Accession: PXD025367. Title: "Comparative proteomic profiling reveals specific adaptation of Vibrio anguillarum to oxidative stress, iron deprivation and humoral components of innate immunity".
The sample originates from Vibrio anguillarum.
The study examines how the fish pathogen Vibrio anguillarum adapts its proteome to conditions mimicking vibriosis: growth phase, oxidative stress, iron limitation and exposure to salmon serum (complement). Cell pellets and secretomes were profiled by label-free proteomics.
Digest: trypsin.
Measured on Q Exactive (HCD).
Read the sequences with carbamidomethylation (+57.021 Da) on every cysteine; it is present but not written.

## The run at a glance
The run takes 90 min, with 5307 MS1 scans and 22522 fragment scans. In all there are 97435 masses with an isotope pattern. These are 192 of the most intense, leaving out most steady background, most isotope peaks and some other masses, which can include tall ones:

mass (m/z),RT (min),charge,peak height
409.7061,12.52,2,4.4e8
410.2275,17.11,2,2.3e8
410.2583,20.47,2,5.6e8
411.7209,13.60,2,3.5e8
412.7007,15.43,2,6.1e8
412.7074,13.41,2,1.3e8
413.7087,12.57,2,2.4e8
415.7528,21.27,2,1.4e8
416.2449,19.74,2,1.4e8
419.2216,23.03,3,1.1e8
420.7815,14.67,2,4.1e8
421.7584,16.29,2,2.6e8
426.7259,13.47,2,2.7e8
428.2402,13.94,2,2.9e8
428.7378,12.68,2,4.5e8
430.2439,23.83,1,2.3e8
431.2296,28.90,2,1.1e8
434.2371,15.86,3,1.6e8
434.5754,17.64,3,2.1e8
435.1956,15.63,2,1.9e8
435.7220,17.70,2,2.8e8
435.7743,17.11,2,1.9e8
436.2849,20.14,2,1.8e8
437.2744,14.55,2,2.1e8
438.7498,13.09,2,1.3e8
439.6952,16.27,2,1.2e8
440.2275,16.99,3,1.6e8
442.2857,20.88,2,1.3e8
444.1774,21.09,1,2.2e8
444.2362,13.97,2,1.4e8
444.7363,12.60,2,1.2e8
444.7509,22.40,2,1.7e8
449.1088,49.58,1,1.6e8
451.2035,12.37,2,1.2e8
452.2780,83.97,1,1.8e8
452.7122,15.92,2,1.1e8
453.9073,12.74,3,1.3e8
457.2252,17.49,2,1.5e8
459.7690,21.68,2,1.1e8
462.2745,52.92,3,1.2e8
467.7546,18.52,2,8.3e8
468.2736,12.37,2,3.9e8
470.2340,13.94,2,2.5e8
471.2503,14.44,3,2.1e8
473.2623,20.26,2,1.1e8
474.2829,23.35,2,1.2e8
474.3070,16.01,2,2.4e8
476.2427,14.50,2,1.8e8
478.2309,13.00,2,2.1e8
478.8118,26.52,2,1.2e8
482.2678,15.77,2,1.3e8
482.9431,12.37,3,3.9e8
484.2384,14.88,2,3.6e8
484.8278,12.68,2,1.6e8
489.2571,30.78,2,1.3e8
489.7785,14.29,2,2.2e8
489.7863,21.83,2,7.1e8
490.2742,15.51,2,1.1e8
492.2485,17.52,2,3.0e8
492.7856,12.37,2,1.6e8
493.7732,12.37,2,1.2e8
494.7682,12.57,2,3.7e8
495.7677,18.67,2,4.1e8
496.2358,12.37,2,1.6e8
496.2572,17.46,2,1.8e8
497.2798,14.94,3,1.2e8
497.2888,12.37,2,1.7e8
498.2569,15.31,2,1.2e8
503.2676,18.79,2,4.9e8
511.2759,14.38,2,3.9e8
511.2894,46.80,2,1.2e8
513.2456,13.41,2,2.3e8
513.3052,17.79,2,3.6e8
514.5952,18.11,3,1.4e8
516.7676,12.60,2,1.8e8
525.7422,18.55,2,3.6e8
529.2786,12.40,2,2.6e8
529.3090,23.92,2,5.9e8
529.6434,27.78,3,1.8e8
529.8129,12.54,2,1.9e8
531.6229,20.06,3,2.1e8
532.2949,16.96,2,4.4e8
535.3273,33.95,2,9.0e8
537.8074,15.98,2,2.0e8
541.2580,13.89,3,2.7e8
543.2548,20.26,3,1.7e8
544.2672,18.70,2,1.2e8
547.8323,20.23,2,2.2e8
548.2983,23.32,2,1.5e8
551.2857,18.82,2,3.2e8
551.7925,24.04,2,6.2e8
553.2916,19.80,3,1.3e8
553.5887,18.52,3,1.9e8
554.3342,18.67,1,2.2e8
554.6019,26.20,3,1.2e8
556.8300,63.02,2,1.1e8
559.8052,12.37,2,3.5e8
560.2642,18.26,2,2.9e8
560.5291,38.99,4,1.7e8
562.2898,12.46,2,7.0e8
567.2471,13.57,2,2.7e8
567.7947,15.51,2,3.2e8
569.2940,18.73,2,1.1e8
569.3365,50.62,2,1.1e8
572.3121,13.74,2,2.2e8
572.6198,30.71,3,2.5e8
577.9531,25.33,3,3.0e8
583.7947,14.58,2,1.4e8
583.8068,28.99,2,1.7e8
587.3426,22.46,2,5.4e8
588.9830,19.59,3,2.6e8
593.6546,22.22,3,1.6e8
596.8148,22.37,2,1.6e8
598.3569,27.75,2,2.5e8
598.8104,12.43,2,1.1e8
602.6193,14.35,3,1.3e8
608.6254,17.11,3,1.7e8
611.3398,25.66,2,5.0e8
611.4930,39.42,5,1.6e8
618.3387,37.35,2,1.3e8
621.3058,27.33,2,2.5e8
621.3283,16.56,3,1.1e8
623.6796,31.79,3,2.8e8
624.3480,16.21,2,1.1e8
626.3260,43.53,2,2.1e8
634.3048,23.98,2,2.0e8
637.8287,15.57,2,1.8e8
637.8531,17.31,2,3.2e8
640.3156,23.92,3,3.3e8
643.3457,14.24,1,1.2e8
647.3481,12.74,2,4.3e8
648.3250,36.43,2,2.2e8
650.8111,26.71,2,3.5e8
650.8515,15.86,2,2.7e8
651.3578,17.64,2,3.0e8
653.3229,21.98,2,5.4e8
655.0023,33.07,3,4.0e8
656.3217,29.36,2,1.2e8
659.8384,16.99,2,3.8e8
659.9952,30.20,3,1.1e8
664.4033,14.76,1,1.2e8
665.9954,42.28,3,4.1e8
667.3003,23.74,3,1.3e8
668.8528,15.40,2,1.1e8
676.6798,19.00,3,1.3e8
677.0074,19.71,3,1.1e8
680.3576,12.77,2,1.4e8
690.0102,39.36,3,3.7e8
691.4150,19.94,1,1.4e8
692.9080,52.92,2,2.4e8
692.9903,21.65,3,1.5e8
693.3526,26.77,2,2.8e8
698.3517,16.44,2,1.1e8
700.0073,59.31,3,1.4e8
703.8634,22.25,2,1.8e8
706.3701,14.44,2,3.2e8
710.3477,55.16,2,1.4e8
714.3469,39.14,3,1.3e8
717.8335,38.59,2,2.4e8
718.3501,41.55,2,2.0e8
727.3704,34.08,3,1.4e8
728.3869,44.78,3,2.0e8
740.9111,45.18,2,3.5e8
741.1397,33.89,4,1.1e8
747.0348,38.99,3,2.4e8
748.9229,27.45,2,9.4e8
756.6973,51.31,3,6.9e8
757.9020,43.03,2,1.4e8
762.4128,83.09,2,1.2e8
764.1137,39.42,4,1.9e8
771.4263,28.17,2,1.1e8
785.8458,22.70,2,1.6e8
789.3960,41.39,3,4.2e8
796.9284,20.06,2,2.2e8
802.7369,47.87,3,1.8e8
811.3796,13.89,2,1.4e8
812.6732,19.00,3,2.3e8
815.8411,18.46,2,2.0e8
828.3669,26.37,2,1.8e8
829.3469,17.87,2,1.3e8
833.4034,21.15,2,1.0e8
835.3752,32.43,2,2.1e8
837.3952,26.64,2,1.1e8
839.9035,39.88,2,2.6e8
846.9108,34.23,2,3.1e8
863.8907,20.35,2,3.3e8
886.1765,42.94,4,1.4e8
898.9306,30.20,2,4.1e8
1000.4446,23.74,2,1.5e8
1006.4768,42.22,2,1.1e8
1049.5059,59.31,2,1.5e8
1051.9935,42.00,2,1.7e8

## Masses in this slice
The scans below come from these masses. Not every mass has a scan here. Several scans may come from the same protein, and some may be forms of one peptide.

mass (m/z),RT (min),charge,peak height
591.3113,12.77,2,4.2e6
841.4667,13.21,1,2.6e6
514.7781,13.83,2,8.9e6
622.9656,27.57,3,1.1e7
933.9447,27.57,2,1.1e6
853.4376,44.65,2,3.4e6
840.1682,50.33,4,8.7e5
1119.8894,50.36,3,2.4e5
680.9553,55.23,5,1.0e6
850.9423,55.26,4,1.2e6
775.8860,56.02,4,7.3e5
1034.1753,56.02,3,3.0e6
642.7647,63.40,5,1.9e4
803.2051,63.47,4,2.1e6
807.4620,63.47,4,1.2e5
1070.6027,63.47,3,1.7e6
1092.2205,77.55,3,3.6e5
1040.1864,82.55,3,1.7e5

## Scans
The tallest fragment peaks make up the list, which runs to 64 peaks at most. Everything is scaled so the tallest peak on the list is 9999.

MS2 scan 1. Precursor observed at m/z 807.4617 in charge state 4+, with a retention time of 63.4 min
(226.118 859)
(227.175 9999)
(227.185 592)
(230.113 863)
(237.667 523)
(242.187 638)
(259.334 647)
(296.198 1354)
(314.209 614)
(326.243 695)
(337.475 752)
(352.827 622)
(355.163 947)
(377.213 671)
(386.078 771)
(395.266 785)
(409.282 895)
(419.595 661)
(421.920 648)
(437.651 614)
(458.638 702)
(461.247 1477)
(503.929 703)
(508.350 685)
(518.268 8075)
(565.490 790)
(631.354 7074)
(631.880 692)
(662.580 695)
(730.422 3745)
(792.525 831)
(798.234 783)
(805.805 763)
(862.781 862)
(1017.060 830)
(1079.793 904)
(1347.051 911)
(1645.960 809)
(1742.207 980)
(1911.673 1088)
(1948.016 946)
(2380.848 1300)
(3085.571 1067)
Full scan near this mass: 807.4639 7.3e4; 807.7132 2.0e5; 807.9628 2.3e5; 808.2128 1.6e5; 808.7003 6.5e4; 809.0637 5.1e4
Likeliest peptide: ILVTVATDLLASTLLKPAGEM(ox)GADVVIGSAQR with an M+1 precursor (confidence 0.60)
Interpreted peaks:
(226.118 859) (int. PAG)
(227.175 9999) (b(2))
(227.185 592) (?)
(230.113 863) (?)
(237.667 523) (?)
(242.187 638) (int. LK)
(259.334 647) (?)
(296.198 1354) (int. LVT-18)
(314.209 614) (int. LVT)
(326.243 695) (b(3))
(337.475 752) (?)
(352.827 622) (?)
(355.163 947) (int. PAGE)
(377.213 671) (?)
(386.078 771) (?)
(395.266 785) (?)
(409.282 895) (b(4)-18)
(419.595 661) (?)
(421.920 648) (?)
(437.651 614) (?)
(458.638 702) (?)
(461.247 1477) (y(4))
(503.929 703) (?)
(508.350 685) (b(5)-18)
(518.268 8075) (y(5))
(565.490 790) (?)
(631.354 7074) (y(6))
(631.880 692) (?)
(662.580 695) (?)
(730.422 3745) (y(7))
(792.525 831) (?)
(798.234 783) (?)
(805.805 763) (?)
(862.781 862) (?)
(1017.060 830) (?)
(1079.793 904) (?)
(1347.051 911) (?)
(1645.960 809) (?)
(1742.207 980) (?)
(1911.673 1088) (?)
(1948.016 946) (?)
(2380.848 1300) (?)
(3085.571 1067) (?)

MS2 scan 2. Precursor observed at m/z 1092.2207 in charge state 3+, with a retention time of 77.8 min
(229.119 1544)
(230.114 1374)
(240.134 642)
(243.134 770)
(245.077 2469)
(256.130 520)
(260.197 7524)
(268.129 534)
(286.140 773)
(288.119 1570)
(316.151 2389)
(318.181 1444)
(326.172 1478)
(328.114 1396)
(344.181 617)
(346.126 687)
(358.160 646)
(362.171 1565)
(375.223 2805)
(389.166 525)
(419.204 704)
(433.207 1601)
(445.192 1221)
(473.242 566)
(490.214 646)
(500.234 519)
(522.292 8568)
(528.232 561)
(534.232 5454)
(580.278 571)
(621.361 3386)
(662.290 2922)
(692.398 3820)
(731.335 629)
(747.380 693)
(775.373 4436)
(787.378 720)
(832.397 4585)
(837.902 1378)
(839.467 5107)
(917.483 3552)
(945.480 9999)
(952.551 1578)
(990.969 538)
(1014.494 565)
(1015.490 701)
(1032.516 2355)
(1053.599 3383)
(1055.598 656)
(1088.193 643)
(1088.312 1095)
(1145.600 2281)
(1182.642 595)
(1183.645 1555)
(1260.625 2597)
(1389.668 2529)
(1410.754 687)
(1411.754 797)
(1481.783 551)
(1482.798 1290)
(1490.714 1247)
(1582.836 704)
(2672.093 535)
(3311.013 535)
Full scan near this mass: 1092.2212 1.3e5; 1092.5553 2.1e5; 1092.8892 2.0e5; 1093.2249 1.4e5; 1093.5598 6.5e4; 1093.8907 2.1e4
Likeliest peptide: RFDDQLGISLDETTTTADLETLFAVFDIK (confidence 0.99)
Interpreted peaks:
(229.119 1544) (int. LD)
(230.114 1374) (?)
(240.134 642) (?)
(243.134 770) (int. LE)
(245.077 2469) (int. DE)
(256.130 520) (?)
(260.197 7524) (y(2))
(268.129 534) (?)
(286.140 773) (?)
(288.119 1570) (int. TAD)
(316.151 2389) (int. SLD)
(318.181 1444) (int. FAV)
(326.172 1478) (int. LET-18)
(328.114 1396) (int. DET-18)
(344.181 617) (int. LET)
(346.126 687) (int. DET)
(358.160 646) (int. LDE)
(362.171 1565) (int. VFD)
(375.223 2805) (y(3))
(389.166 525) (int. TTAD)
(419.204 704) (b(3))
(433.207 1601) (int. AVFD)
(445.192 1221) (int. SLDE)
(473.242 566) (b(8)^2+)
(490.214 646) (?)
(500.234 519) (?)
(522.292 8568) (y(4))
(528.232 561) (?)
(534.232 5454) (b(4))
(580.278 571) (?)
(621.361 3386) (y(5))
(662.290 2922) (b(5))
(692.398 3820) (y(6))
(731.335 629) (?)
(747.380 693) (a(6))
(775.373 4436) (b(6))
(787.378 720) (b(14)-18^2+)
(832.397 4585) (b(7))
(837.902 1378) (b(15)-18^2+)
(839.467 5107) (y(7))
(917.483 3552) (a(8))
(945.480 9999) (b(8))
(952.551 1578) (y(8))
(990.969 538) (?)
(1014.494 565) (b(9)-18)
(1015.490 701) (b(9)-17)
(1032.516 2355) (b(9))
(1053.599 3383) (y(9))
(1055.598 656) (?)
(1088.193 643) (?)
(1088.312 1095) (?)
(1145.600 2281) (b(10))
(1182.642 595) (y(10))
(1183.645 1555) (?)
(1260.625 2597) (b(11))
(1389.668 2529) (b(12))
(1410.754 687) (y(12))
(1411.754 797) (y(12) isotope)
(1481.783 551) (y(13))
(1482.798 1290) (?)
(1490.714 1247) (b(13))
(1582.836 704) (y(14))
(2672.093 535) (?)
(3311.013 535) (?)

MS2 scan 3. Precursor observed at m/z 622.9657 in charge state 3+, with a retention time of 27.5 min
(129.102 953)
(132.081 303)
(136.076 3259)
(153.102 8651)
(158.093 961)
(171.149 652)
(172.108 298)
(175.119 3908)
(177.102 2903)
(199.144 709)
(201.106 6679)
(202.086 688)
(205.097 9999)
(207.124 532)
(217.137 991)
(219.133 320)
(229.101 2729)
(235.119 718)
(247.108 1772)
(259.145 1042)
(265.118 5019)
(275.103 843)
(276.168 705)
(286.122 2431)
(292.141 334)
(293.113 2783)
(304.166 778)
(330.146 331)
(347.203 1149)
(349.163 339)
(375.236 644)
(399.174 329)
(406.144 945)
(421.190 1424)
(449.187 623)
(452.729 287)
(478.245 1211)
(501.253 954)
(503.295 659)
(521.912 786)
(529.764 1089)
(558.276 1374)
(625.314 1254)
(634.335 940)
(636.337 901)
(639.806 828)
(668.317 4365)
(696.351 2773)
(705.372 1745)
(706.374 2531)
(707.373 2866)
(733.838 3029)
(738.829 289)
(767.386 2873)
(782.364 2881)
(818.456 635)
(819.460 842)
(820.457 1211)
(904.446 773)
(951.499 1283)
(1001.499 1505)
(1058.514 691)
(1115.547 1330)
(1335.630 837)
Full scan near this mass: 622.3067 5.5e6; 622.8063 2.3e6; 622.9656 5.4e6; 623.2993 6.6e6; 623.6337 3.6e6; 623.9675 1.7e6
Likeliest peptide: FGVPMGYGGPHAAFMATR (confidence 0.99)
Interpreted peaks:
(129.102 953) (?)
(132.081 303) (?)
(136.076 3259) (immonium Y)
(153.102 8651) (?)
(158.093 961) (y(1)-17)
(171.149 652) (?)
(172.108 298) (?)
(175.119 3908) (y(1))
(177.102 2903) (a(2))
(199.144 709) (?)
(201.106 6679) (int. PM-28)
(202.086 688) (?)
(205.097 9999) (b(2))
(207.124 532) (int. PH-28)
(217.137 991) (?)
(219.133 320) (?)
(229.101 2729) (int. PM)
(235.119 718) (int. PH)
(247.108 1772) (?)
(259.145 1042) (?)
(265.118 5019) (?)
(275.103 843) (?)
(276.168 705) (y(2))
(286.122 2431) (int. PMG)
(292.141 334) (int. GPH)
(293.113 2783) (?)
(304.166 778) (b(3))
(330.146 331) (?)
(347.203 1149) (y(3))
(349.163 339) (int. GGPH)
(375.236 644) (?)
(399.174 329) (?)
(406.144 945) (?)
(421.190 1424) (int. AAFM)
(449.187 623) (int. PMGY)
(452.729 287) (y(8)^2+)
(478.245 1211) (y(4))
(501.253 954) (y(9)^2+)
(503.295 659) (?)
(521.912 786) (y(15)^3+)
(529.764 1089) (y(10)^2+)
(558.276 1374) (y(11)^2+)
(625.314 1254) (y(5))
(634.335 940) (?)
(636.337 901) (?)
(639.806 828) (y(12)^2+)
(668.317 4365) (y(13)^2+)
(696.351 2773) (y(6))
(705.372 1745) (?)
(706.374 2531) (?)
(707.373 2866) (?)
(733.838 3029) (y(14)^2+)
(738.829 289) (?)
(767.386 2873) (y(7))
(782.364 2881) (y(15)^2+)
(818.456 635) (?)
(819.460 842) (?)
(820.457 1211) (?)
(904.446 773) (y(8))
(951.499 1283) (?)
(1001.499 1505) (y(9))
(1058.514 691) (y(10))
(1115.547 1330) (y(11))
(1335.630 837) (y(13))

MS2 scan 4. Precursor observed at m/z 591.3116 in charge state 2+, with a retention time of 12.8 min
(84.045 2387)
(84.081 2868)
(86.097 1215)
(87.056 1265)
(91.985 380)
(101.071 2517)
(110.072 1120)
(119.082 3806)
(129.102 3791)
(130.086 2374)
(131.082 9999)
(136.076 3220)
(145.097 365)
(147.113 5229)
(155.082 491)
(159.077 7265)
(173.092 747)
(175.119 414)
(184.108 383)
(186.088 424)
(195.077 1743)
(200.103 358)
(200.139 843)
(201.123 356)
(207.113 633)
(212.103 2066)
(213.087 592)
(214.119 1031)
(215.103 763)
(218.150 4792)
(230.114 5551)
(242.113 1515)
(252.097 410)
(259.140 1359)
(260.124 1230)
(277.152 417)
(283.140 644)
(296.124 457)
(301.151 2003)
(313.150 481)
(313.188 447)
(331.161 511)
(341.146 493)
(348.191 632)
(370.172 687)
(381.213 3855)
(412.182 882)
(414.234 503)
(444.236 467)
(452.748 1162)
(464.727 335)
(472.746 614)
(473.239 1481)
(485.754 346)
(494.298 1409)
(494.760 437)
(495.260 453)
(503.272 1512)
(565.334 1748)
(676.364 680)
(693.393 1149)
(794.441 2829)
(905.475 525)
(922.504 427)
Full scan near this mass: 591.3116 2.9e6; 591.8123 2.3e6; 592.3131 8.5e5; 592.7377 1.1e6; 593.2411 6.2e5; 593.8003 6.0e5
Likeliest peptide: SATQTQALYAK (confidence 0.99)
Interpreted peaks:
(84.045 2387) (immonium Q-17)
(84.081 2868) (immonium K-17)
(86.097 1215) (immonium L/I)
(87.056 1265) (?)
(91.985 380) (?)
(101.071 2517) (immonium Q)
(110.072 1120) (?)
(119.082 3806) (?)
(129.102 3791) (y(1)-18)
(130.086 2374) (y(1)-17)
(131.082 9999) (a(2))
(136.076 3220) (immonium Y)
(145.097 365) (int. AT-28)
(147.113 5229) (y(1))
(155.082 491) (int. AT-18)
(159.077 7265) (b(2))
(173.092 747) (int. AT)
(175.119 414) (?)
(184.108 383) (?)
(186.088 424) (?)
(195.077 1743) (?)
(200.103 358) (int. QA)
(200.139 843) (y(2)-18)
(201.123 356) (y(2)-17)
(207.113 633) (?)
(212.103 2066) (int. TQ-18)
(213.087 592) (?)
(214.119 1031) (?)
(215.103 763) (?)
(218.150 4792) (y(2))
(230.114 5551) (int. TQ)
(242.113 1515) (b(3)-18)
(252.097 410) (?)
(259.140 1359) (?)
(260.124 1230) (b(3))
(277.152 417) (int. LY)
(283.140 644) (int. ATQ-18)
(296.124 457) (?)
(301.151 2003) (int. ATQ)
(313.150 481) (int. TQT-18)
(313.188 447) (int. QAL)
(331.161 511) (int. TQT)
(341.146 493) (?)
(348.191 632) (int. ALY)
(370.172 687) (b(4)-18)
(381.213 3855) (y(3))
(412.182 882) (?)
(414.234 503) (int. TQAL)
(444.236 467) (?)
(452.748 1162) (y(8)-18^2+)
(464.727 335) (?)
(472.746 614) (?)
(473.239 1481) (?)
(485.754 346) (?)
(494.298 1409) (y(4))
(494.760 437) (?)
(495.260 453) (?)
(503.272 1512) (y(9)-18^2+)
(565.334 1748) (y(5))
(676.364 680) (y(6)-17)
(693.393 1149) (y(6))
(794.441 2829) (y(7))
(905.475 525) (y(8)-17)
(922.504 427) (y(8))

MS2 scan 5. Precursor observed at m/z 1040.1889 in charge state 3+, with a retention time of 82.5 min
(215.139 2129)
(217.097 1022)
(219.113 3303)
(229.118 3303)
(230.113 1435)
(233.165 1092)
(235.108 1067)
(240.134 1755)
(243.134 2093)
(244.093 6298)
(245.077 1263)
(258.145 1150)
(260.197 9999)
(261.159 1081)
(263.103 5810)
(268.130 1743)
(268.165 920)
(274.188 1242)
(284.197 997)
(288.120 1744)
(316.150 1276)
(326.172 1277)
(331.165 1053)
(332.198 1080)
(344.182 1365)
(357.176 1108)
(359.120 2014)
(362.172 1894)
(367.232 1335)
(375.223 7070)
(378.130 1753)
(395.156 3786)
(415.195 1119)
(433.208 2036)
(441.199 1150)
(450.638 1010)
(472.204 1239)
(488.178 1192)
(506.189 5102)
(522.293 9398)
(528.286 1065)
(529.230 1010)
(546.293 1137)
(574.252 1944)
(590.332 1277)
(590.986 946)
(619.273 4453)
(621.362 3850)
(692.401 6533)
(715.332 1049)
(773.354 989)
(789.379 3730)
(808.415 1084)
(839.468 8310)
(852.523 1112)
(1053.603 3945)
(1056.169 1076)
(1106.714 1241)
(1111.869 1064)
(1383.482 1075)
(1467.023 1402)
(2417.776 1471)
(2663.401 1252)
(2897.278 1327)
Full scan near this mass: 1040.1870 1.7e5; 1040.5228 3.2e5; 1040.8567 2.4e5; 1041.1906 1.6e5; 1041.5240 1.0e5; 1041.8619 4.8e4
Against scan 2, the neutral mass is about 156.10 Da lighter. Shared peaks include that scan's y(2), y(3), y(4), y(5), y(6), y(7) and y(9). Shifted by that mass: that scan's b(3) to 263.103 (b(2) here), b(4) to 378.130 (b(3) here), b(5) to 506.189 (b(4) here), b(6) to 619.273 (b(5) here), b(8) to 789.379 (b(7) here).
Likeliest peptide: FDDQLGISLDETTTTADLETLFAVFDIK (confidence 0.90)
Interpreted peaks:
(215.139 2129) (int. TL)
(217.097 1022) (?)
(219.113 3303) (int. FA)
(229.118 3303) (int. LD)
(230.113 1435) (?)
(233.165 1092) (int. LF-28)
(235.108 1067) (a(2))
(240.134 1755) (int. GIS-18)
(243.134 2093) (int. LE)
(244.093 6298) (int. DQ)
(245.077 1263) (int. DE)
(258.145 1150) (int. GIS)
(260.197 9999) (y(2))
(261.159 1081) (int. LF)
(263.103 5810) (b(2))
(268.130 1743) (?)
(268.165 920) (?)
(274.188 1242) (?)
(284.197 997) (int. LGI)
(288.120 1744) (int. TAD)
(316.150 1276) (int. SLD)
(326.172 1277) (int. LET-18)
(331.165 1053) (?)
(332.198 1080) (int. LFA)
(344.182 1365) (int. LET)
(357.176 1108) (int. DQL)
(359.120 2014) (int. DDQ)
(362.172 1894) (int. VFD)
(367.232 1335) (?)
(375.223 7070) (y(3))
(378.130 1753) (b(3))
(395.156 3786) (?)
(415.195 1119) (?)
(433.208 2036) (int. AVFD)
(441.199 1150) (?)
(450.638 1010) (?)
(472.204 1239) (int. DDQL)
(488.178 1192) (b(4)-18)
(506.189 5102) (b(4))
(522.293 9398) (y(4))
(528.286 1065) (?)
(529.230 1010) (?)
(546.293 1137) (?)
(574.252 1944) (?)
(590.332 1277) (?)
(590.986 946) (?)
(619.273 4453) (b(5))
(621.362 3850) (y(5))
(692.401 6533) (y(6))
(715.332 1049) (?)
(773.354 989) (?)
(789.379 3730) (b(7))
(808.415 1084) (?)
(839.468 8310) (y(7))
(852.523 1112) (?)
(1053.603 3945) (y(9))
(1056.169 1076) (?)
(1106.714 1241) (?)
(1111.869 1064) (?)
(1383.482 1075) (?)
(1467.023 1402) (?)
(2417.776 1471) (?)
(2663.401 1252) (?)
(2897.278 1327) (?)

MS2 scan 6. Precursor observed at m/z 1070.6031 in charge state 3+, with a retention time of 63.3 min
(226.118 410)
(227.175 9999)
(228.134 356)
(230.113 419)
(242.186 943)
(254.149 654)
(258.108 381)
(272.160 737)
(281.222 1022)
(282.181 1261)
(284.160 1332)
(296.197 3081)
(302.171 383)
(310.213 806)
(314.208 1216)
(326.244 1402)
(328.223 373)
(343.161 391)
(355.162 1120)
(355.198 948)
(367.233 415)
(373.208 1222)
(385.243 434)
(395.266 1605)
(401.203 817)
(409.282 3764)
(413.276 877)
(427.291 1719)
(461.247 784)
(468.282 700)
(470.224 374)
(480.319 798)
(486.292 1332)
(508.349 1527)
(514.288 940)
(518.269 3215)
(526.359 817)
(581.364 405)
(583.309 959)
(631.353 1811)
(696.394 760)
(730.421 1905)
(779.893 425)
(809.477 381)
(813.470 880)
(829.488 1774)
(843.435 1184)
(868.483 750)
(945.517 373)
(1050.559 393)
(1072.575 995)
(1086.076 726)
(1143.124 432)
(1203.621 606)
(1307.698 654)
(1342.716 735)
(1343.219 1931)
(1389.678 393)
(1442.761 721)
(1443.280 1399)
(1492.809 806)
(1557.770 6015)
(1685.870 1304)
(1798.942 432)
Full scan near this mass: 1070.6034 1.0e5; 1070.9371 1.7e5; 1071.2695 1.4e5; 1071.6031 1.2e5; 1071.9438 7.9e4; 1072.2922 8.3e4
Likeliest peptide: ILVTVATDLLASTLLKPAGEMGADVVIGSAQR (confidence 0.99)
Interpreted peaks:
(226.118 410) (int. PAG)
(227.175 9999) (b(2))
(228.134 356) (?)
(230.113 419) (?)
(242.186 943) (int. LK)
(254.149 654) (int. TVA-18)
(258.108 381) (int. AGE)
(272.160 737) (int. TVA)
(281.222 1022) (?)
(282.181 1261) (?)
(284.160 1332) (int. STL-18)
(296.197 3081) (int. LVT-18)
(302.171 383) (int. STL)
(310.213 806) (int. TLL-18)
(314.208 1216) (int. LVT)
(326.244 1402) (b(3))
(328.223 373) (int. TLL)
(343.161 391) (int. GADV)
(355.162 1120) (int. PAGE)
(355.198 948) (?)
(367.233 415) (?)
(373.208 1222) (int. TVAT)
(385.243 434) (int. LLAS)
(395.266 1605) (?)
(401.203 817) (int. ATDL)
(409.282 3764) (b(4)-18)
(413.276 877) (int. LVTV)
(427.291 1719) (b(4))
(461.247 784) (y(4))
(468.282 700) (?)
(470.224 374) (?)
(480.319 798) (?)
(486.292 1332) (?)
(508.349 1527) (b(5)-18)
(514.288 940) (?)
(518.269 3215) (y(5))
(526.359 817) (b(5))
(581.364 405) (?)
(583.309 959) (?)
(631.353 1811) (y(6))
(696.394 760) (?)
(730.421 1905) (y(7))
(779.893 425) (?)
(809.477 381) (?)
(813.470 880) (b(8))
(829.488 1774) (y(8))
(843.435 1184) (y(17)^2+)
(868.483 750) (?)
(945.517 373) (?)
(1050.559 393) (y(21)^2+)
(1072.575 995) (y(11))
(1086.076 726) (y(22)^2+)
(1143.124 432) (?)
(1203.621 606) (y(12))
(1307.698 654) (?)
(1342.716 735) (y(27)^2+)
(1343.219 1931) (y(27)^2+ isotope)
(1389.678 393) (y(14))
(1442.761 721) (?)
(1443.280 1399) (?)
(1492.809 806) (?)
(1557.770 6015) (y(16))
(1685.870 1304) (y(17))
(1798.942 432) (y(18))

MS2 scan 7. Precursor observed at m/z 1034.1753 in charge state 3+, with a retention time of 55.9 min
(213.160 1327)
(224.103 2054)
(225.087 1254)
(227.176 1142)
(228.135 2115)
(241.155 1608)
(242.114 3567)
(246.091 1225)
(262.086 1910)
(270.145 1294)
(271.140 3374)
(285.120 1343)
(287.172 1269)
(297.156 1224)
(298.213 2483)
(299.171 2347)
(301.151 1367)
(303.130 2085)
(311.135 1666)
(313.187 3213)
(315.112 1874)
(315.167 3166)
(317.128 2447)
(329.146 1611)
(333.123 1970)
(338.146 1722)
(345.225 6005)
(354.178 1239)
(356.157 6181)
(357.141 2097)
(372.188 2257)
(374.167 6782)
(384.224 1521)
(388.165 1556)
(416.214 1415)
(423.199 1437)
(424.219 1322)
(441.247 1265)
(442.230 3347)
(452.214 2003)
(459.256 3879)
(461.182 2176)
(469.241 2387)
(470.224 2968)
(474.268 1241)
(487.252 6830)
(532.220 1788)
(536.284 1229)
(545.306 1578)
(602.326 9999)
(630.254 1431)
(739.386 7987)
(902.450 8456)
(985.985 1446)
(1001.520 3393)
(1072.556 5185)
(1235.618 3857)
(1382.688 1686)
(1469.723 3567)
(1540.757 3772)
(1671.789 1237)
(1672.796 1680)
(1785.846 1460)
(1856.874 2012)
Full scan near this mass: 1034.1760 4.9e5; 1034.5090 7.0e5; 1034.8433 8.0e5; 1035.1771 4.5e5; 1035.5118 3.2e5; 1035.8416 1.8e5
Likeliest peptide: ATSNICTAQALLANMASFYAVYHGAEGLR (confidence 0.99)
Interpreted peaks:
(213.160 1327) (?)
(224.103 2054) (?)
(225.087 1254) (?)
(227.176 1142) (int. LL)
(228.135 2115) (int. NI)
(241.155 1608) (?)
(242.114 3567) (b(3)-18)
(246.091 1225) (int. NM)
(262.086 1910) (int. CT)
(270.145 1294) (?)
(271.140 3374) (int. AQA)
(285.120 1343) (int. TSN-18)
(287.172 1269) (?)
(297.156 1224) (int. SNI-18)
(298.213 2483) (int. ALL)
(299.171 2347) (int. LAN)
(301.151 1367) (int. TAQ)
(303.130 2085) (int. TSN)
(311.135 1666) (?)
(313.187 3213) (int. QAL)
(315.112 1874) (int. CTA-18)
(315.167 3166) (int. SNI)
(317.128 2447) (int. ANM)
(329.146 1611) (?)
(333.123 1970) (int. CTA)
(338.146 1722) (?)
(345.225 6005) (y(3))
(354.178 1239) (?)
(356.157 6181) (b(4)-18)
(357.141 2097) (b(4)-17)
(372.188 2257) (int. TAQA)
(374.167 6782) (b(4))
(384.224 1521) (int. AQAL)
(388.165 1556) (int. NIC)
(416.214 1415) (int. TSNI)
(423.199 1437) (?)
(424.219 1322) (?)
(441.247 1265) (?)
(442.230 3347) (?)
(452.214 2003) (?)
(459.256 3879) (a(5))
(461.182 2176) (int. CTAQ)
(469.241 2387) (b(5)-18)
(470.224 2968) (b(5)-17)
(474.268 1241) (y(4))
(487.252 6830) (b(5))
(532.220 1788) (?)
(536.284 1229) (?)
(545.306 1578) (y(5))
(602.326 9999) (y(6))
(630.254 1431) (b(6)-17)
(739.386 7987) (y(7))
(902.450 8456) (y(8))
(985.985 1446) (?)
(1001.520 3393) (y(9))
(1072.556 5185) (y(10))
(1235.618 3857) (y(11))
(1382.688 1686) (y(12))
(1469.723 3567) (y(13))
(1540.757 3772) (y(14))
(1671.789 1237) (y(15))
(1672.796 1680) (y(15) isotope)
(1785.846 1460) (y(16))
(1856.874 2012) (y(17))

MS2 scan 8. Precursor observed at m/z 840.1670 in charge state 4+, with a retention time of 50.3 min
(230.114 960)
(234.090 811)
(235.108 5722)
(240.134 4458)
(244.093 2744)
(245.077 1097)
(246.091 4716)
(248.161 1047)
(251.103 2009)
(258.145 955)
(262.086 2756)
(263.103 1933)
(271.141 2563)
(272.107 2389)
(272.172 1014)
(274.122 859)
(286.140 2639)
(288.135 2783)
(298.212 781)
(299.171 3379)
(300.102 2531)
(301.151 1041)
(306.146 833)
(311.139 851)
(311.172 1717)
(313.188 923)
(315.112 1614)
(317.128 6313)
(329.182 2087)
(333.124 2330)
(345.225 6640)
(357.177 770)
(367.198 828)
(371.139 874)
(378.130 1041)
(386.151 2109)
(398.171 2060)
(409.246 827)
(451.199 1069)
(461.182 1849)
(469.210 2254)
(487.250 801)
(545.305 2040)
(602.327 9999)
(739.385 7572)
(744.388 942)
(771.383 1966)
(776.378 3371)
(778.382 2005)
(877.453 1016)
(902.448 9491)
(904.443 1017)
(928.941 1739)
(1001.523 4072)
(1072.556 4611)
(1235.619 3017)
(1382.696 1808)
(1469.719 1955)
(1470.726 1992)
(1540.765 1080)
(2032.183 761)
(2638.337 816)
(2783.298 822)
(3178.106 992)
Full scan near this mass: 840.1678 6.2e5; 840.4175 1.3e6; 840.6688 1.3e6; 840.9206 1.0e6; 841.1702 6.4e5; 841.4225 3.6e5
Compared with scan 7, this peptide measures about 257.13 Da heavier. Shared peaks include that scan's y(7), y(8), y(9), y(10), y(11), y(12), y(13) and y(14). Moved by the same mass: scan 7's b(5) to 744.388 (b(7) here).
Likeliest peptide: EKATSNICTAQALLANMASFYAVYHGAEGLR (confidence 0.99)
Interpreted peaks:
(230.114 960) (?)
(234.090 811) (int. CT-28)
(235.108 5722) (int. SF)
(240.134 4458) (b(2)-18)
(244.093 2744) (?)
(245.077 1097) (?)
(246.091 4716) (int. NM)
(248.161 1047) (?)
(251.103 2009) (?)
(258.145 955) (b(2))
(262.086 2756) (int. CT)
(263.103 1933) (?)
(271.141 2563) (int. AQA)
(272.107 2389) (?)
(272.172 1014) (?)
(274.122 859) (int. IC)
(286.140 2639) (?)
(288.135 2783) (int. ASF-18)
(298.212 781) (int. ALL)
(299.171 3379) (int. LAN)
(300.102 2531) (?)
(301.151 1041) (int. TAQ)
(306.146 833) (int. ASF)
(311.139 851) (int. FY)
(311.172 1717) (b(3)-18)
(313.188 923) (int. QAL)
(315.112 1614) (int. CTA-18)
(317.128 6313) (int. ANM)
(329.182 2087) (b(3))
(333.124 2330) (int. CTA)
(345.225 6640) (y(3))
(357.177 770) (?)
(367.198 828) (?)
(371.139 874) (?)
(378.130 1041) (?)
(386.151 2109) (?)
(398.171 2060) (int. SFY)
(409.246 827) (?)
(451.199 1069) (?)
(461.182 1849) (int. CTAQ)
(469.210 2254) (int. ASFY)
(487.250 801) (?)
(545.305 2040) (y(5))
(602.327 9999) (y(6))
(739.385 7572) (y(7))
(744.388 942) (b(7))
(771.383 1966) (?)
(776.378 3371) (?)
(778.382 2005) (?)
(877.453 1016) (?)
(902.448 9491) (y(8))
(904.443 1017) (?)
(928.941 1739) (y(17)^2+)
(1001.523 4072) (y(9))
(1072.556 4611) (y(10))
(1235.619 3017) (y(11))
(1382.696 1808) (y(12))
(1469.719 1955) (y(13))
(1470.726 1992) (y(13) isotope)
(1540.765 1080) (y(14))
(2032.183 761) (?)
(2638.337 816) (?)
(2783.298 822) (?)
(3178.106 992) (?)

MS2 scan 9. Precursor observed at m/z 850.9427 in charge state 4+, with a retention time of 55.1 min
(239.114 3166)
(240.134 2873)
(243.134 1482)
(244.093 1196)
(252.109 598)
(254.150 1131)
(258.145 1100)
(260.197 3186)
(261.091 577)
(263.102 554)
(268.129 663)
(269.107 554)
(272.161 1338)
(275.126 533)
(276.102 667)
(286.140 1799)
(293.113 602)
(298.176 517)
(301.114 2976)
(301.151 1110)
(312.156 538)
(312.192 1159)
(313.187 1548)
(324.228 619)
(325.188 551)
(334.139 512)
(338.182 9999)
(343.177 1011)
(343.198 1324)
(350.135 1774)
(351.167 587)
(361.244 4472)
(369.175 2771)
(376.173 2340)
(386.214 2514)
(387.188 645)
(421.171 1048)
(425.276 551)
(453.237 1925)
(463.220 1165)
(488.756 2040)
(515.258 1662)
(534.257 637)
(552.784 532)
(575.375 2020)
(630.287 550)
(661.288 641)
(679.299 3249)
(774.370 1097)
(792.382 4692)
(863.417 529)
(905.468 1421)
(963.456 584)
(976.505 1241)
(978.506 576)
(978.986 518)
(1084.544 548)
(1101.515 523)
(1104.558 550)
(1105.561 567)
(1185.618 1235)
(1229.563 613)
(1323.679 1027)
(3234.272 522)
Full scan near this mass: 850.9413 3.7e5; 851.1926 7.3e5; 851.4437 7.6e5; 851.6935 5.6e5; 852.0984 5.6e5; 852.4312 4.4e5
Likeliest peptide: THHMTAILAAGLTQAGYELVHNSFFDTITLK (confidence 0.90)
Interpreted peaks:
(239.114 3166) (b(2))
(240.134 2873) (?)
(243.134 1482) (?)
(244.093 1196) (?)
(252.109 598) (?)
(254.150 1131) (int. GLT-18)
(258.145 1100) (?)
(260.197 3186) (y(2))
(261.091 577) (?)
(263.102 554) (?)
(268.129 663) (?)
(269.107 554) (?)
(272.161 1338) (int. GLT)
(275.126 533) (?)
(276.102 667) (?)
(286.140 1799) (?)
(293.113 602) (?)
(298.176 517) (?)
(301.114 2976) (?)
(301.151 1110) (int. TQA)
(312.156 538) (?)
(312.192 1159) (?)
(313.187 1548) (int. LAAG)
(324.228 619) (?)
(325.188 551) (int. LTQ-18)
(334.139 512) (?)
(338.182 9999) (?)
(343.177 1011) (?)
(343.198 1324) (int. LTQ)
(350.135 1774) (int. GYE)
(351.167 587) (?)
(361.244 4472) (y(3))
(369.175 2771) (?)
(376.173 2340) (b(3))
(386.214 2514) (?)
(387.188 645) (?)
(421.171 1048) (int. AGYE)
(425.276 551) (?)
(453.237 1925) (b(8)^2+)
(463.220 1165) (int. GYEL)
(488.756 2040) (b(9)^2+)
(515.258 1662) (?)
(534.257 637) (?)
(552.784 532) (b(11)^2+)
(575.375 2020) (y(5))
(630.287 550) (?)
(661.288 641) (b(6)-18)
(679.299 3249) (b(6))
(774.370 1097) (b(7)-18)
(792.382 4692) (b(7))
(863.417 529) (?)
(905.468 1421) (b(8))
(963.456 584) (?)
(976.505 1241) (b(9))
(978.506 576) (?)
(978.986 518) (?)
(1084.544 548) (?)
(1101.515 523) (?)
(1104.558 550) (b(11))
(1105.561 567) (b(11) isotope)
(1185.618 1235) (y(10))
(1229.563 613) (?)
(1323.679 1027) (?)
(3234.272 522) (?)

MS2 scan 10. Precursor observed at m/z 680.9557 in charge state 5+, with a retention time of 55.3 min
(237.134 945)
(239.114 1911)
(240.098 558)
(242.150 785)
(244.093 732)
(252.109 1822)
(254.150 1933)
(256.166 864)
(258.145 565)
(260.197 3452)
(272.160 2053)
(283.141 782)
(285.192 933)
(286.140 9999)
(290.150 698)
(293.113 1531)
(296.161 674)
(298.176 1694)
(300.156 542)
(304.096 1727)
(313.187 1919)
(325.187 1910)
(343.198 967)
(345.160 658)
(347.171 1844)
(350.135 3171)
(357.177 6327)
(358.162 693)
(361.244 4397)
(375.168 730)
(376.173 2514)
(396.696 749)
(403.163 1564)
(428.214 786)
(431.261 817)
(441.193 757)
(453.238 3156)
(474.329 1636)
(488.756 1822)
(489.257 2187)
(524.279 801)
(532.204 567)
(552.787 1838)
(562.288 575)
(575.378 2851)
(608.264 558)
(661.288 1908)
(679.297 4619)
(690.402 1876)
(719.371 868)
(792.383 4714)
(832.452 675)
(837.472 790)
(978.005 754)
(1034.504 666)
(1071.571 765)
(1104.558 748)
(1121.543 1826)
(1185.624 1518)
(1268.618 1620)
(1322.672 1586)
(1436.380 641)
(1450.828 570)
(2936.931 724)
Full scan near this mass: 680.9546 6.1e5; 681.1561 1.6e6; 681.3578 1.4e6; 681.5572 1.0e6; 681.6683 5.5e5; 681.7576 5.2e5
Same neutral mass as scan 9, in a different charge state and at about the same time. The peaks in common include scan 9's b(8)^2+, b(9)^2+, b(11), b(11)^2+, y(2), y(3), y(5) and y(10).
Likeliest peptide: THHMTAILAAGLTQAGYELVHNSFFDTITLK (confidence 0.99)
Interpreted peaks:
(237.134 945) (int. VH)
(239.114 1911) (b(2))
(240.098 558) (?)
(242.150 785) (int. AGL)
(244.093 732) (?)
(252.109 1822) (int. HN)
(254.150 1933) (int. GLT-18)
(256.166 864) (int. LAA)
(258.145 565) (?)
(260.197 3452) (y(2))
(272.160 2053) (int. GLT)
(283.141 782) (?)
(285.192 933) (?)
(286.140 9999) (?)
(290.150 698) (?)
(293.113 1531) (int. YE)
(296.161 674) (?)
(298.176 1694) (?)
(300.156 542) (?)
(304.096 1727) (?)
(313.187 1919) (int. LAAG)
(325.187 1910) (int. LTQ-18)
(343.198 967) (int. LTQ)
(345.160 658) (?)
(347.171 1844) (?)
(350.135 3171) (int. GYE)
(357.177 6327) (?)
(358.162 693) (b(3)-18)
(361.244 4397) (y(3))
(375.168 730) (?)
(376.173 2514) (b(3))
(396.696 749) (b(7)^2+)
(403.163 1564) (?)
(428.214 786) (?)
(431.261 817) (?)
(441.193 757) (int. HMTA)
(453.238 3156) (b(8)^2+)
(474.329 1636) (y(4))
(488.756 1822) (b(9)^2+)
(489.257 2187) (b(9)^2+ isotope)
(524.279 801) (b(10)^2+)
(532.204 567) (?)
(552.787 1838) (b(11)^2+)
(562.288 575) (?)
(575.378 2851) (y(5))
(608.264 558) (b(5))
(661.288 1908) (b(6)-18)
(679.297 4619) (b(6))
(690.402 1876) (y(6))
(719.371 868) (?)
(792.383 4714) (b(7))
(832.452 675) (?)
(837.472 790) (y(7))
(978.005 754) (y(17)^2+)
(1034.504 666) (?)
(1071.571 765) (y(9))
(1104.558 748) (b(11))
(1121.543 1826) (?)
(1185.624 1518) (y(10))
(1268.618 1620) (?)
(1322.672 1586) (y(11))
(1436.380 641) (?)
(1450.828 570) (?)
(2936.931 724) (?)

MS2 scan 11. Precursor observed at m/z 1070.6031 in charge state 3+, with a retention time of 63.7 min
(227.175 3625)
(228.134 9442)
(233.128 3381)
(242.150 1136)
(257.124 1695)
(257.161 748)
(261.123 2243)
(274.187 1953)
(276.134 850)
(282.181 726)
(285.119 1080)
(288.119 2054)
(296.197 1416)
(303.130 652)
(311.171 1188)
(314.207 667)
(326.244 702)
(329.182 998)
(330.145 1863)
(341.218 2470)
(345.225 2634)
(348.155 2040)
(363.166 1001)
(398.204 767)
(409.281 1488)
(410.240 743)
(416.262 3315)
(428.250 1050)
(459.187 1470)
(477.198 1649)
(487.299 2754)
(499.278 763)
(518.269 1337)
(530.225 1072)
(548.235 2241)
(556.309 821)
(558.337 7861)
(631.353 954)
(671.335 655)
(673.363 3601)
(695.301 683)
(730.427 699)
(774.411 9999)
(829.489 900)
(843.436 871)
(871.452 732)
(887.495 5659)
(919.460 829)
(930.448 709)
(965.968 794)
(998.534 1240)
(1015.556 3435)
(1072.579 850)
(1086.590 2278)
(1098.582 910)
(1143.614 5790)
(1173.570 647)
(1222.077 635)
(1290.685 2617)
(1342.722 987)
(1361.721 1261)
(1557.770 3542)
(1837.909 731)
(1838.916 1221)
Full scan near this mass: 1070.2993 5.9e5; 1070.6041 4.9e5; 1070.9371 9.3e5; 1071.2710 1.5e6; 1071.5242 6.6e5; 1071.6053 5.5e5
Same precursor as scan 6 and at about the same time. Recurring here: that scan's y(5), y(6), y(7), y(8), y(11), y(16), y(17)^2+ and y(27)^2+.
Likeliest peptide: ILVTVATDLLASTLLKPAGEMGADVVIGSAQR (confidence 0.90)
Interpreted peaks:
(227.175 3625) (b(2))
(228.134 9442) (?)
(233.128 3381) (?)
(242.150 1136) (?)
(257.124 1695) (?)
(257.161 748) (?)
(261.123 2243) (?)
(274.187 1953) (?)
(276.134 850) (?)
(282.181 726) (?)
(285.119 1080) (?)
(288.119 2054) (?)
(296.197 1416) (?)
(303.130 652) (?)
(311.171 1188) (?)
(314.207 667) (?)
(326.244 702) (b(3))
(329.182 998) (?)
(330.145 1863) (?)
(341.218 2470) (?)
(345.225 2634) (?)
(348.155 2040) (?)
(363.166 1001) (?)
(398.204 767) (?)
(409.281 1488) (b(4)-18)
(410.240 743) (?)
(416.262 3315) (?)
(428.250 1050) (?)
(459.187 1470) (?)
(477.198 1649) (?)
(487.299 2754) (?)
(499.278 763) (y(10)-18^2+)
(518.269 1337) (y(5))
(530.225 1072) (?)
(548.235 2241) (?)
(556.309 821) (?)
(558.337 7861) (?)
(631.353 954) (y(6))
(671.335 655) (?)
(673.363 3601) (?)
(695.301 683) (?)
(730.427 699) (y(7))
(774.411 9999) (?)
(829.489 900) (y(8))
(843.436 871) (y(17)^2+)
(871.452 732) (?)
(887.495 5659) (?)
(919.460 829) (?)
(930.448 709) (?)
(965.968 794) (?)
(998.534 1240) (y(10)-17)
(1015.556 3435) (y(10))
(1072.579 850) (y(11))
(1086.590 2278) (?)
(1098.582 910) (?)
(1143.614 5790) (?)
(1173.570 647) (?)
(1222.077 635) (?)
(1290.685 2617) (?)
(1342.722 987) (y(27)^2+)
(1361.721 1261) (?)
(1557.770 3542) (y(16))
(1837.909 731) (?)
(1838.916 1221) (?)

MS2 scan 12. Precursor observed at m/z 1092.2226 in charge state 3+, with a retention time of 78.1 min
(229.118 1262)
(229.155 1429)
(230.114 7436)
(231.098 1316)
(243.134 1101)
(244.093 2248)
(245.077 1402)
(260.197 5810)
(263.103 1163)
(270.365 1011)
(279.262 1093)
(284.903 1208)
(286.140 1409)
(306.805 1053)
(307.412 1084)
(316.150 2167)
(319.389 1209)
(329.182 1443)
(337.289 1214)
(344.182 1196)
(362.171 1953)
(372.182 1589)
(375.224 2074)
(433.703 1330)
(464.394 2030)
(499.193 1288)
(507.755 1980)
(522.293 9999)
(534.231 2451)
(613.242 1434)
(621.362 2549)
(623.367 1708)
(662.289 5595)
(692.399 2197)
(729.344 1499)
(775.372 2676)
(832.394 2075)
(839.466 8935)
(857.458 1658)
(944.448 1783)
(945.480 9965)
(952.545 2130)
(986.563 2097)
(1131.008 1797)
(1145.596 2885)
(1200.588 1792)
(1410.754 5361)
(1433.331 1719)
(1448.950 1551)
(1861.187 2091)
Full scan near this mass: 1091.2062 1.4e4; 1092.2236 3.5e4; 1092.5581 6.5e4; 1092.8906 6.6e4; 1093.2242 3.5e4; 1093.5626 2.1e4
The same precursor as scan 2 and at about the same time. Shared peaks include scan 2's y(2), y(3), y(4), y(5), y(6), y(7), y(8) and y(12).
Likeliest peptide: RFDDQLGISLDETTTTADLETLFAVFDIK (confidence 0.99)
Interpreted peaks:
(229.118 1262) (int. LD)
(229.155 1429) (?)
(230.114 7436) (?)
(231.098 1316) (int. ET)
(243.134 1101) (int. LE)
(244.093 2248) (int. DQ)
(245.077 1402) (int. DE)
(260.197 5810) (y(2))
(263.103 1163) (int. FD)
(270.365 1011) (?)
(279.262 1093) (?)
(284.903 1208) (?)
(286.140 1409) (?)
(306.805 1053) (?)
(307.412 1084) (?)
(316.150 2167) (int. SLD)
(319.389 1209) (?)
(329.182 1443) (?)
(337.289 1214) (?)
(344.182 1196) (int. LET)
(362.171 1953) (int. VFD)
(372.182 1589) (?)
(375.224 2074) (y(3))
(433.703 1330) (?)
(464.394 2030) (?)
(499.193 1288) (?)
(507.755 1980) (b(9)-18^2+)
(522.293 9999) (y(4))
(534.231 2451) (b(4))
(613.242 1434) (?)
(621.362 2549) (y(5))
(623.367 1708) (?)
(662.289 5595) (b(5))
(692.399 2197) (y(6))
(729.344 1499) (?)
(775.372 2676) (b(6))
(832.394 2075) (b(7))
(839.466 8935) (y(7))
(857.458 1658) (?)
(944.448 1783) (?)
(945.480 9965) (b(8))
(952.545 2130) (y(8))
(986.563 2097) (?)
(1131.008 1797) (?)
(1145.596 2885) (b(10))
(1200.588 1792) (?)
(1410.754 5361) (y(12))
(1433.331 1719) (?)
(1448.950 1551) (?)
(1861.187 2091) (?)

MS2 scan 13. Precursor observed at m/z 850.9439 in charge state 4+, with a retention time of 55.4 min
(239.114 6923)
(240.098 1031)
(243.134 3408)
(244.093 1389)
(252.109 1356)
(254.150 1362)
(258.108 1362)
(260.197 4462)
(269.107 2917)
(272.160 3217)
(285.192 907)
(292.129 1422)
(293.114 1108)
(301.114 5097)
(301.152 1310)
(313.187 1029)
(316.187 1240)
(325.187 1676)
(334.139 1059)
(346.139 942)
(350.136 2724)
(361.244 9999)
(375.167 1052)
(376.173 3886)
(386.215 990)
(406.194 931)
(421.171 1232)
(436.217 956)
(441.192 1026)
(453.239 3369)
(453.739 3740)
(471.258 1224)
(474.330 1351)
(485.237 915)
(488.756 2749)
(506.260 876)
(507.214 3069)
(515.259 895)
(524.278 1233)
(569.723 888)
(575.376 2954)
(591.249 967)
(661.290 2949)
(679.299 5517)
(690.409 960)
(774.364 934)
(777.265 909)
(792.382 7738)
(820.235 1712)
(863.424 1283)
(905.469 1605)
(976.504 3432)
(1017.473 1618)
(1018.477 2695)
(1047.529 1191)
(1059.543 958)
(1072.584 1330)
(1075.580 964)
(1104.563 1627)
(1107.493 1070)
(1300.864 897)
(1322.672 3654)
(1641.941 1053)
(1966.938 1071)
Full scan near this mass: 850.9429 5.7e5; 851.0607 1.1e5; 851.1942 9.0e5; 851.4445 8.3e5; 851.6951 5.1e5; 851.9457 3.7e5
Same neutral mass as scan 10, in a different charge state and at about the same time. The peaks in common include that scan's b(10)^2+, b(11), y(2), y(3), y(4), y(5), y(6) and y(11).
Likeliest peptide: THHMTAILAAGLTQAGYELVHNSFFDTITLK (confidence 0.99)
Interpreted peaks:
(239.114 6923) (b(2))
(240.098 1031) (?)
(243.134 3408) (int. EL)
(244.093 1389) (?)
(252.109 1356) (int. HN)
(254.150 1362) (int. GLT-18)
(258.108 1362) (?)
(260.197 4462) (y(2))
(269.107 2917) (int. HM)
(272.160 3217) (int. GLT)
(285.192 907) (?)
(292.129 1422) (int. AGY)
(293.114 1108) (int. YE)
(301.114 5097) (?)
(301.152 1310) (int. TQA)
(313.187 1029) (int. LAAG)
(316.187 1240) (int. TIT)
(325.187 1676) (?)
(334.139 1059) (?)
(346.139 942) (?)
(350.136 2724) (int. GYE)
(361.244 9999) (y(3))
(375.167 1052) (?)
(376.173 3886) (b(3))
(386.215 990) (?)
(406.194 931) (?)
(421.171 1232) (int. AGYE)
(436.217 956) (?)
(441.192 1026) (int. HMTA)
(453.239 3369) (b(8)^2+)
(453.739 3740) (b(8)^2+ isotope)
(471.258 1224) (?)
(474.330 1351) (y(4))
(485.237 915) (?)
(488.756 2749) (b(9)^2+)
(506.260 876) (?)
(507.214 3069) (b(4))
(515.259 895) (?)
(524.278 1233) (b(10)^2+)
(569.723 888) (?)
(575.376 2954) (y(5))
(591.249 967) (?)
(661.290 2949) (b(6)-18)
(679.299 5517) (b(6))
(690.409 960) (y(6))
(774.364 934) (?)
(777.265 909) (?)
(792.382 7738) (b(7))
(820.235 1712) (?)
(863.424 1283) (?)
(905.469 1605) (b(8))
(976.504 3432) (b(9))
(1017.473 1618) (?)
(1018.477 2695) (?)
(1047.529 1191) (?)
(1059.543 958) (?)
(1072.584 1330) (?)
(1075.580 964) (?)
(1104.563 1627) (b(11))
(1107.493 1070) (?)
(1300.864 897) (?)
(1322.672 3654) (y(11))
(1641.941 1053) (?)
(1966.938 1071) (?)

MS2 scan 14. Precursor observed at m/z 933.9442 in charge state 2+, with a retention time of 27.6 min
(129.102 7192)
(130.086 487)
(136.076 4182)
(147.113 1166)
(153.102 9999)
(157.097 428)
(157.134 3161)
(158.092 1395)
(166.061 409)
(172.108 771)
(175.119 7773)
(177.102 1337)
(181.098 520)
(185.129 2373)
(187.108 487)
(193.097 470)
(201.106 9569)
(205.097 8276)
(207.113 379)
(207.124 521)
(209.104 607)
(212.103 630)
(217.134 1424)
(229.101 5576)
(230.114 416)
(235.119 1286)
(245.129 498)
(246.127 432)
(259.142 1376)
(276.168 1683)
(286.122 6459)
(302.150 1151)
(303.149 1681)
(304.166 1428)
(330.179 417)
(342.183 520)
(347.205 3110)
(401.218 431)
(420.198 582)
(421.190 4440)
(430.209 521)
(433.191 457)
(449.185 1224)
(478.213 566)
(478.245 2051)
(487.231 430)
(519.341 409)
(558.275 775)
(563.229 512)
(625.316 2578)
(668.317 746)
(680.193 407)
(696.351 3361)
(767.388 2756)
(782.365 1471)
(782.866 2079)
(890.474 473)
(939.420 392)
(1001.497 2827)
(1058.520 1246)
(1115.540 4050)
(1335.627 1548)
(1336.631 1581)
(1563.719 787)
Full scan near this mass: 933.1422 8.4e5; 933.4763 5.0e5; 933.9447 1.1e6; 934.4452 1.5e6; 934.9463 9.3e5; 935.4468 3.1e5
The same neutral mass as scan 3, at another charge and at about the same time. The peaks in common include scan 3's y(7), y(9), y(10), y(11), y(11)^2+, y(13), y(13)^2+ and y(15)^2+.
Likeliest peptide: FGVPMGYGGPHAAFMATR (confidence 0.99)
Interpreted peaks:
(129.102 7192) (int. GV-28)
(130.086 487) (?)
(136.076 4182) (immonium Y)
(147.113 1166) (?)
(153.102 9999) (?)
(157.097 428) (int. GV)
(157.134 3161) (?)
(158.092 1395) (y(1)-17)
(166.061 409) (?)
(172.108 771) (?)
(175.119 7773) (y(1))
(177.102 1337) (a(2))
(181.098 520) (?)
(185.129 2373) (?)
(187.108 487) (?)
(193.097 470) (?)
(201.106 9569) (int. PM-28)
(205.097 8276) (b(2))
(207.113 379) (?)
(207.124 521) (int. PH-28)
(209.104 607) (int. HA)
(212.103 630) (int. GGP)
(217.134 1424) (?)
(229.101 5576) (int. PM)
(230.114 416) (?)
(235.119 1286) (int. PH)
(245.129 498) (?)
(246.127 432) (?)
(259.142 1376) (y(2)-17)
(276.168 1683) (y(2))
(286.122 6459) (int. PMG)
(302.150 1151) (?)
(303.149 1681) (?)
(304.166 1428) (b(3))
(330.179 417) (y(3)-17)
(342.183 520) (?)
(347.205 3110) (y(3))
(401.218 431) (b(4))
(420.198 582) (?)
(421.190 4440) (int. AAFM)
(430.209 521) (?)
(433.191 457) (?)
(449.185 1224) (int. PMGY)
(478.213 566) (?)
(478.245 2051) (y(4))
(487.231 430) (?)
(519.341 409) (?)
(558.275 775) (y(11)^2+)
(563.229 512) (int. PMGYGG)
(625.316 2578) (y(5))
(668.317 746) (y(13)^2+)
(680.193 407) (?)
(696.351 3361) (y(6))
(767.388 2756) (y(7))
(782.365 1471) (y(15)^2+)
(782.866 2079) (y(15)^2+ isotope)
(890.474 473) (?)
(939.420 392) (?)
(1001.497 2827) (y(9))
(1058.520 1246) (y(10))
(1115.540 4050) (y(11))
(1335.627 1548) (y(13))
(1336.631 1581) (y(13) isotope)
(1563.719 787) (y(15))

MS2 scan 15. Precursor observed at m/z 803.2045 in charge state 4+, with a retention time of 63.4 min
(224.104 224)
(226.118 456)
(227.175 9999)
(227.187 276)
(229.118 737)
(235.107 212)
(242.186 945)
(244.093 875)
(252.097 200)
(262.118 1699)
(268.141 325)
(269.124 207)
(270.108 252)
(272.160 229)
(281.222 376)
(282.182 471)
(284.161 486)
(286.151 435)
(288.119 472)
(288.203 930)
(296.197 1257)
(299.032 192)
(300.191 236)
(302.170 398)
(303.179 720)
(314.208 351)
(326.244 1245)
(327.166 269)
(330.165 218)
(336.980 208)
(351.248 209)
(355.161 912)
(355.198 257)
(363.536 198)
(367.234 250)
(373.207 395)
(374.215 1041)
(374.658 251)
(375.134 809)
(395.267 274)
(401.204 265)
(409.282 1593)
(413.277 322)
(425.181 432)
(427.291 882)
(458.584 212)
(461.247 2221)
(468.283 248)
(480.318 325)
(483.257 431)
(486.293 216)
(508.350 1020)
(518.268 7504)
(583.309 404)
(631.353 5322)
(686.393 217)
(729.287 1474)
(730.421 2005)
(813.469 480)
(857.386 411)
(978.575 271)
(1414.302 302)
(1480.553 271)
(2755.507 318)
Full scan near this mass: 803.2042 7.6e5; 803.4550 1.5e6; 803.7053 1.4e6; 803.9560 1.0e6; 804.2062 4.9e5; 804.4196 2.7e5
Same neutral mass as scan 6, at another charge and at about the same time. Shared peaks include that scan's b(2), b(3), b(4), b(8), y(4), y(5), y(6) and y(7).
Likeliest peptide: ILVTVATDLLASTLLKPAGEMGADVVIGSAQR (confidence 0.90)
Interpreted peaks:
(224.104 224) (?)
(226.118 456) (int. PAG)
(227.175 9999) (b(2))
(227.187 276) (?)
(229.118 737) (int. DL)
(235.107 212) (?)
(242.186 945) (int. LK)
(244.093 875) (int. GAD)
(252.097 200) (?)
(262.118 1699) (?)
(268.141 325) (?)
(269.124 207) (?)
(270.108 252) (int. ATD-18)
(272.160 229) (int. TVA)
(281.222 376) (?)
(282.182 471) (int. VTV-18)
(284.161 486) (int. STL-18)
(286.151 435) (y(2)-17)
(288.119 472) (int. ATD)
(288.203 930) (?)
(296.197 1257) (int. LVT-18)
(299.032 192) (?)
(300.191 236) (int. VTV)
(302.170 398) (int. STL)
(303.179 720) (y(2))
(314.208 351) (int. LVT)
(326.244 1245) (b(3))
(327.166 269) (?)
(330.165 218) (int. TDL)
(336.980 208) (?)
(351.248 209) (?)
(355.161 912) (int. PAGE)
(355.198 257) (?)
(363.536 198) (?)
(367.234 250) (?)
(373.207 395) (int. TVAT)
(374.215 1041) (y(3))
(374.658 251) (?)
(375.134 809) (int. GEMG)
(395.267 274) (?)
(401.204 265) (int. ATDL)
(409.282 1593) (b(4)-18)
(413.277 322) (int. LVTV)
(425.181 432) (?)
(427.291 882) (b(4))
(458.584 212) (?)
(461.247 2221) (y(4))
(468.283 248) (?)
(480.318 325) (?)
(483.257 431) (?)
(486.293 216) (?)
(508.350 1020) (b(5)-18)
(518.268 7504) (y(5))
(583.309 404) (?)
(631.353 5322) (y(6))
(686.393 217) (?)
(729.287 1474) (?)
(730.421 2005) (y(7))
(813.469 480) (b(8))
(857.386 411) (?)
(978.575 271) (?)
(1414.302 302) (?)
(1480.553 271) (?)
(2755.507 318) (?)

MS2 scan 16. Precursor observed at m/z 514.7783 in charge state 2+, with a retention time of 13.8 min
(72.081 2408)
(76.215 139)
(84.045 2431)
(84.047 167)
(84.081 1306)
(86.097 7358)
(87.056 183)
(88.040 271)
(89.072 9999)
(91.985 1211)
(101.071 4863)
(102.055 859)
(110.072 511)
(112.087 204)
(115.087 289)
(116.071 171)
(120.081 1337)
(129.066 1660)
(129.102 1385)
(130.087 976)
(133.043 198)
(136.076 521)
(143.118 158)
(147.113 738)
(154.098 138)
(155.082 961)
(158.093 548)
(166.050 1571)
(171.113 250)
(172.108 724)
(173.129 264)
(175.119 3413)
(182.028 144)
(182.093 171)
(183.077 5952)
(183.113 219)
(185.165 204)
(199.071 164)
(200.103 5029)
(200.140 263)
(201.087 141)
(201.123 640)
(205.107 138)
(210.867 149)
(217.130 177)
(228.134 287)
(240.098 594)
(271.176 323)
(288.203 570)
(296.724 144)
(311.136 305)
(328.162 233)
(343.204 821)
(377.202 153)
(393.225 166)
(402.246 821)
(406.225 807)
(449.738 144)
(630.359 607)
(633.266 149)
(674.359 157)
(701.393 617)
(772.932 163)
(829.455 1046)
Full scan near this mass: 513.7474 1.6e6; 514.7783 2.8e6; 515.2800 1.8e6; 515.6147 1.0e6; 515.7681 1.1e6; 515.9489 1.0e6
Likeliest peptide: AQQADINLR (confidence 0.99)
Interpreted peaks:
(72.081 2408) (?)
(76.215 139) (?)
(84.045 2431) (immonium Q-17)
(84.047 167) (?)
(84.081 1306) (?)
(86.097 7358) (immonium L/I)
(87.056 183) (immonium N)
(88.040 271) (immonium D)
(89.072 9999) (?)
(91.985 1211) (?)
(101.071 4863) (immonium Q)
(102.055 859) (?)
(110.072 511) (?)
(112.087 204) (immonium R-17)
(115.087 289) (?)
(116.071 171) (?)
(120.081 1337) (?)
(129.066 1660) (?)
(129.102 1385) (?)
(130.087 976) (?)
(133.043 198) (?)
(136.076 521) (?)
(143.118 158) (?)
(147.113 738) (?)
(154.098 138) (?)
(155.082 961) (?)
(158.093 548) (y(1)-17)
(166.050 1571) (?)
(171.113 250) (?)
(172.108 724) (a(2))
(173.129 264) (?)
(175.119 3413) (y(1))
(182.028 144) (?)
(182.093 171) (b(2)-18)
(183.077 5952) (b(2)-17)
(183.113 219) (?)
(185.165 204) (?)
(199.071 164) (?)
(200.103 5029) (b(2))
(200.140 263) (int. IN-28)
(201.087 141) (?)
(201.123 640) (?)
(205.107 138) (?)
(210.867 149) (?)
(217.130 177) (?)
(228.134 287) (int. IN)
(240.098 594) (?)
(271.176 323) (y(2)-17)
(288.203 570) (y(2))
(296.724 144) (?)
(311.136 305) (b(3)-17)
(328.162 233) (b(3))
(343.204 821) (?)
(377.202 153) (?)
(393.225 166) (?)
(402.246 821) (y(3))
(406.225 807) (y(7)-18^2+)
(449.738 144) (?)
(630.359 607) (y(5))
(633.266 149) (?)
(674.359 157) (?)
(701.393 617) (y(6))
(772.932 163) (?)
(829.455 1046) (y(7))

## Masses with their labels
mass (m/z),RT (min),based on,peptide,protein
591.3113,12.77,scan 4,SATQTQALYAK,gcvP
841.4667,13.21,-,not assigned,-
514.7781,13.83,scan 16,AQQADINLR,gcvP
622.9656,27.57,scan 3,FGVPMGYGGPHAAFMATR,gcvP
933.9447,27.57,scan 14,FGVPMGYGGPHAAFMATR,gcvP
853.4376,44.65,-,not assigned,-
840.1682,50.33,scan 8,EKATSNICTAQALLANMASFYAVYHGAEGLR,gcvP
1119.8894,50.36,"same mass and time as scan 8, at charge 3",EKATSNICTAQALLANMASFYAVYHGAEGLR,gcvP
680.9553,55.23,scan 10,THHMTAILAAGLTQAGYELVHNSFFDTITLK,gcvP
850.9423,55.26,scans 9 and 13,THHMTAILAAGLTQAGYELVHNSFFDTITLK,gcvP
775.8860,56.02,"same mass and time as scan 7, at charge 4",ATSNICTAQALLANMASFYAVYHGAEGLR,gcvP
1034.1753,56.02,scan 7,ATSNICTAQALLANMASFYAVYHGAEGLR,gcvP
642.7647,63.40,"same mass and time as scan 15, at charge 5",ILVTVATDLLASTLLKPAGEMGADVVIGSAQR,gcvP
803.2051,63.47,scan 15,ILVTVATDLLASTLLKPAGEMGADVVIGSAQR,gcvP
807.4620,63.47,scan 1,ILVTVATDLLASTLLKPAGEM(ox)GADVVIGSAQR with an M+1 precursor (uncertain),"gcvP, if the peptide is right"
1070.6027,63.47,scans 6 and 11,ILVTVATDLLASTLLKPAGEMGADVVIGSAQR,gcvP
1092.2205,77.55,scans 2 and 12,RFDDQLGISLDETTTTADLETLFAVFDIK,gcvP
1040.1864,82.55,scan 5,FDDQLGISLDETTTTADLETLFAVFDIK,gcvP

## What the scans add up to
- Scans 2, 3, 4, 5, 6, 7, 8, 9, 10, 11, 12, 13, 14, 15 and 16: 9 peptides of Glycine dehydrogenase (decarboxylating) (gcvP, A0AAW4AYF6). These scans cover residues 244-293, 331-361 and 367-446 of its 959 residues. Scan 1 may belong here too.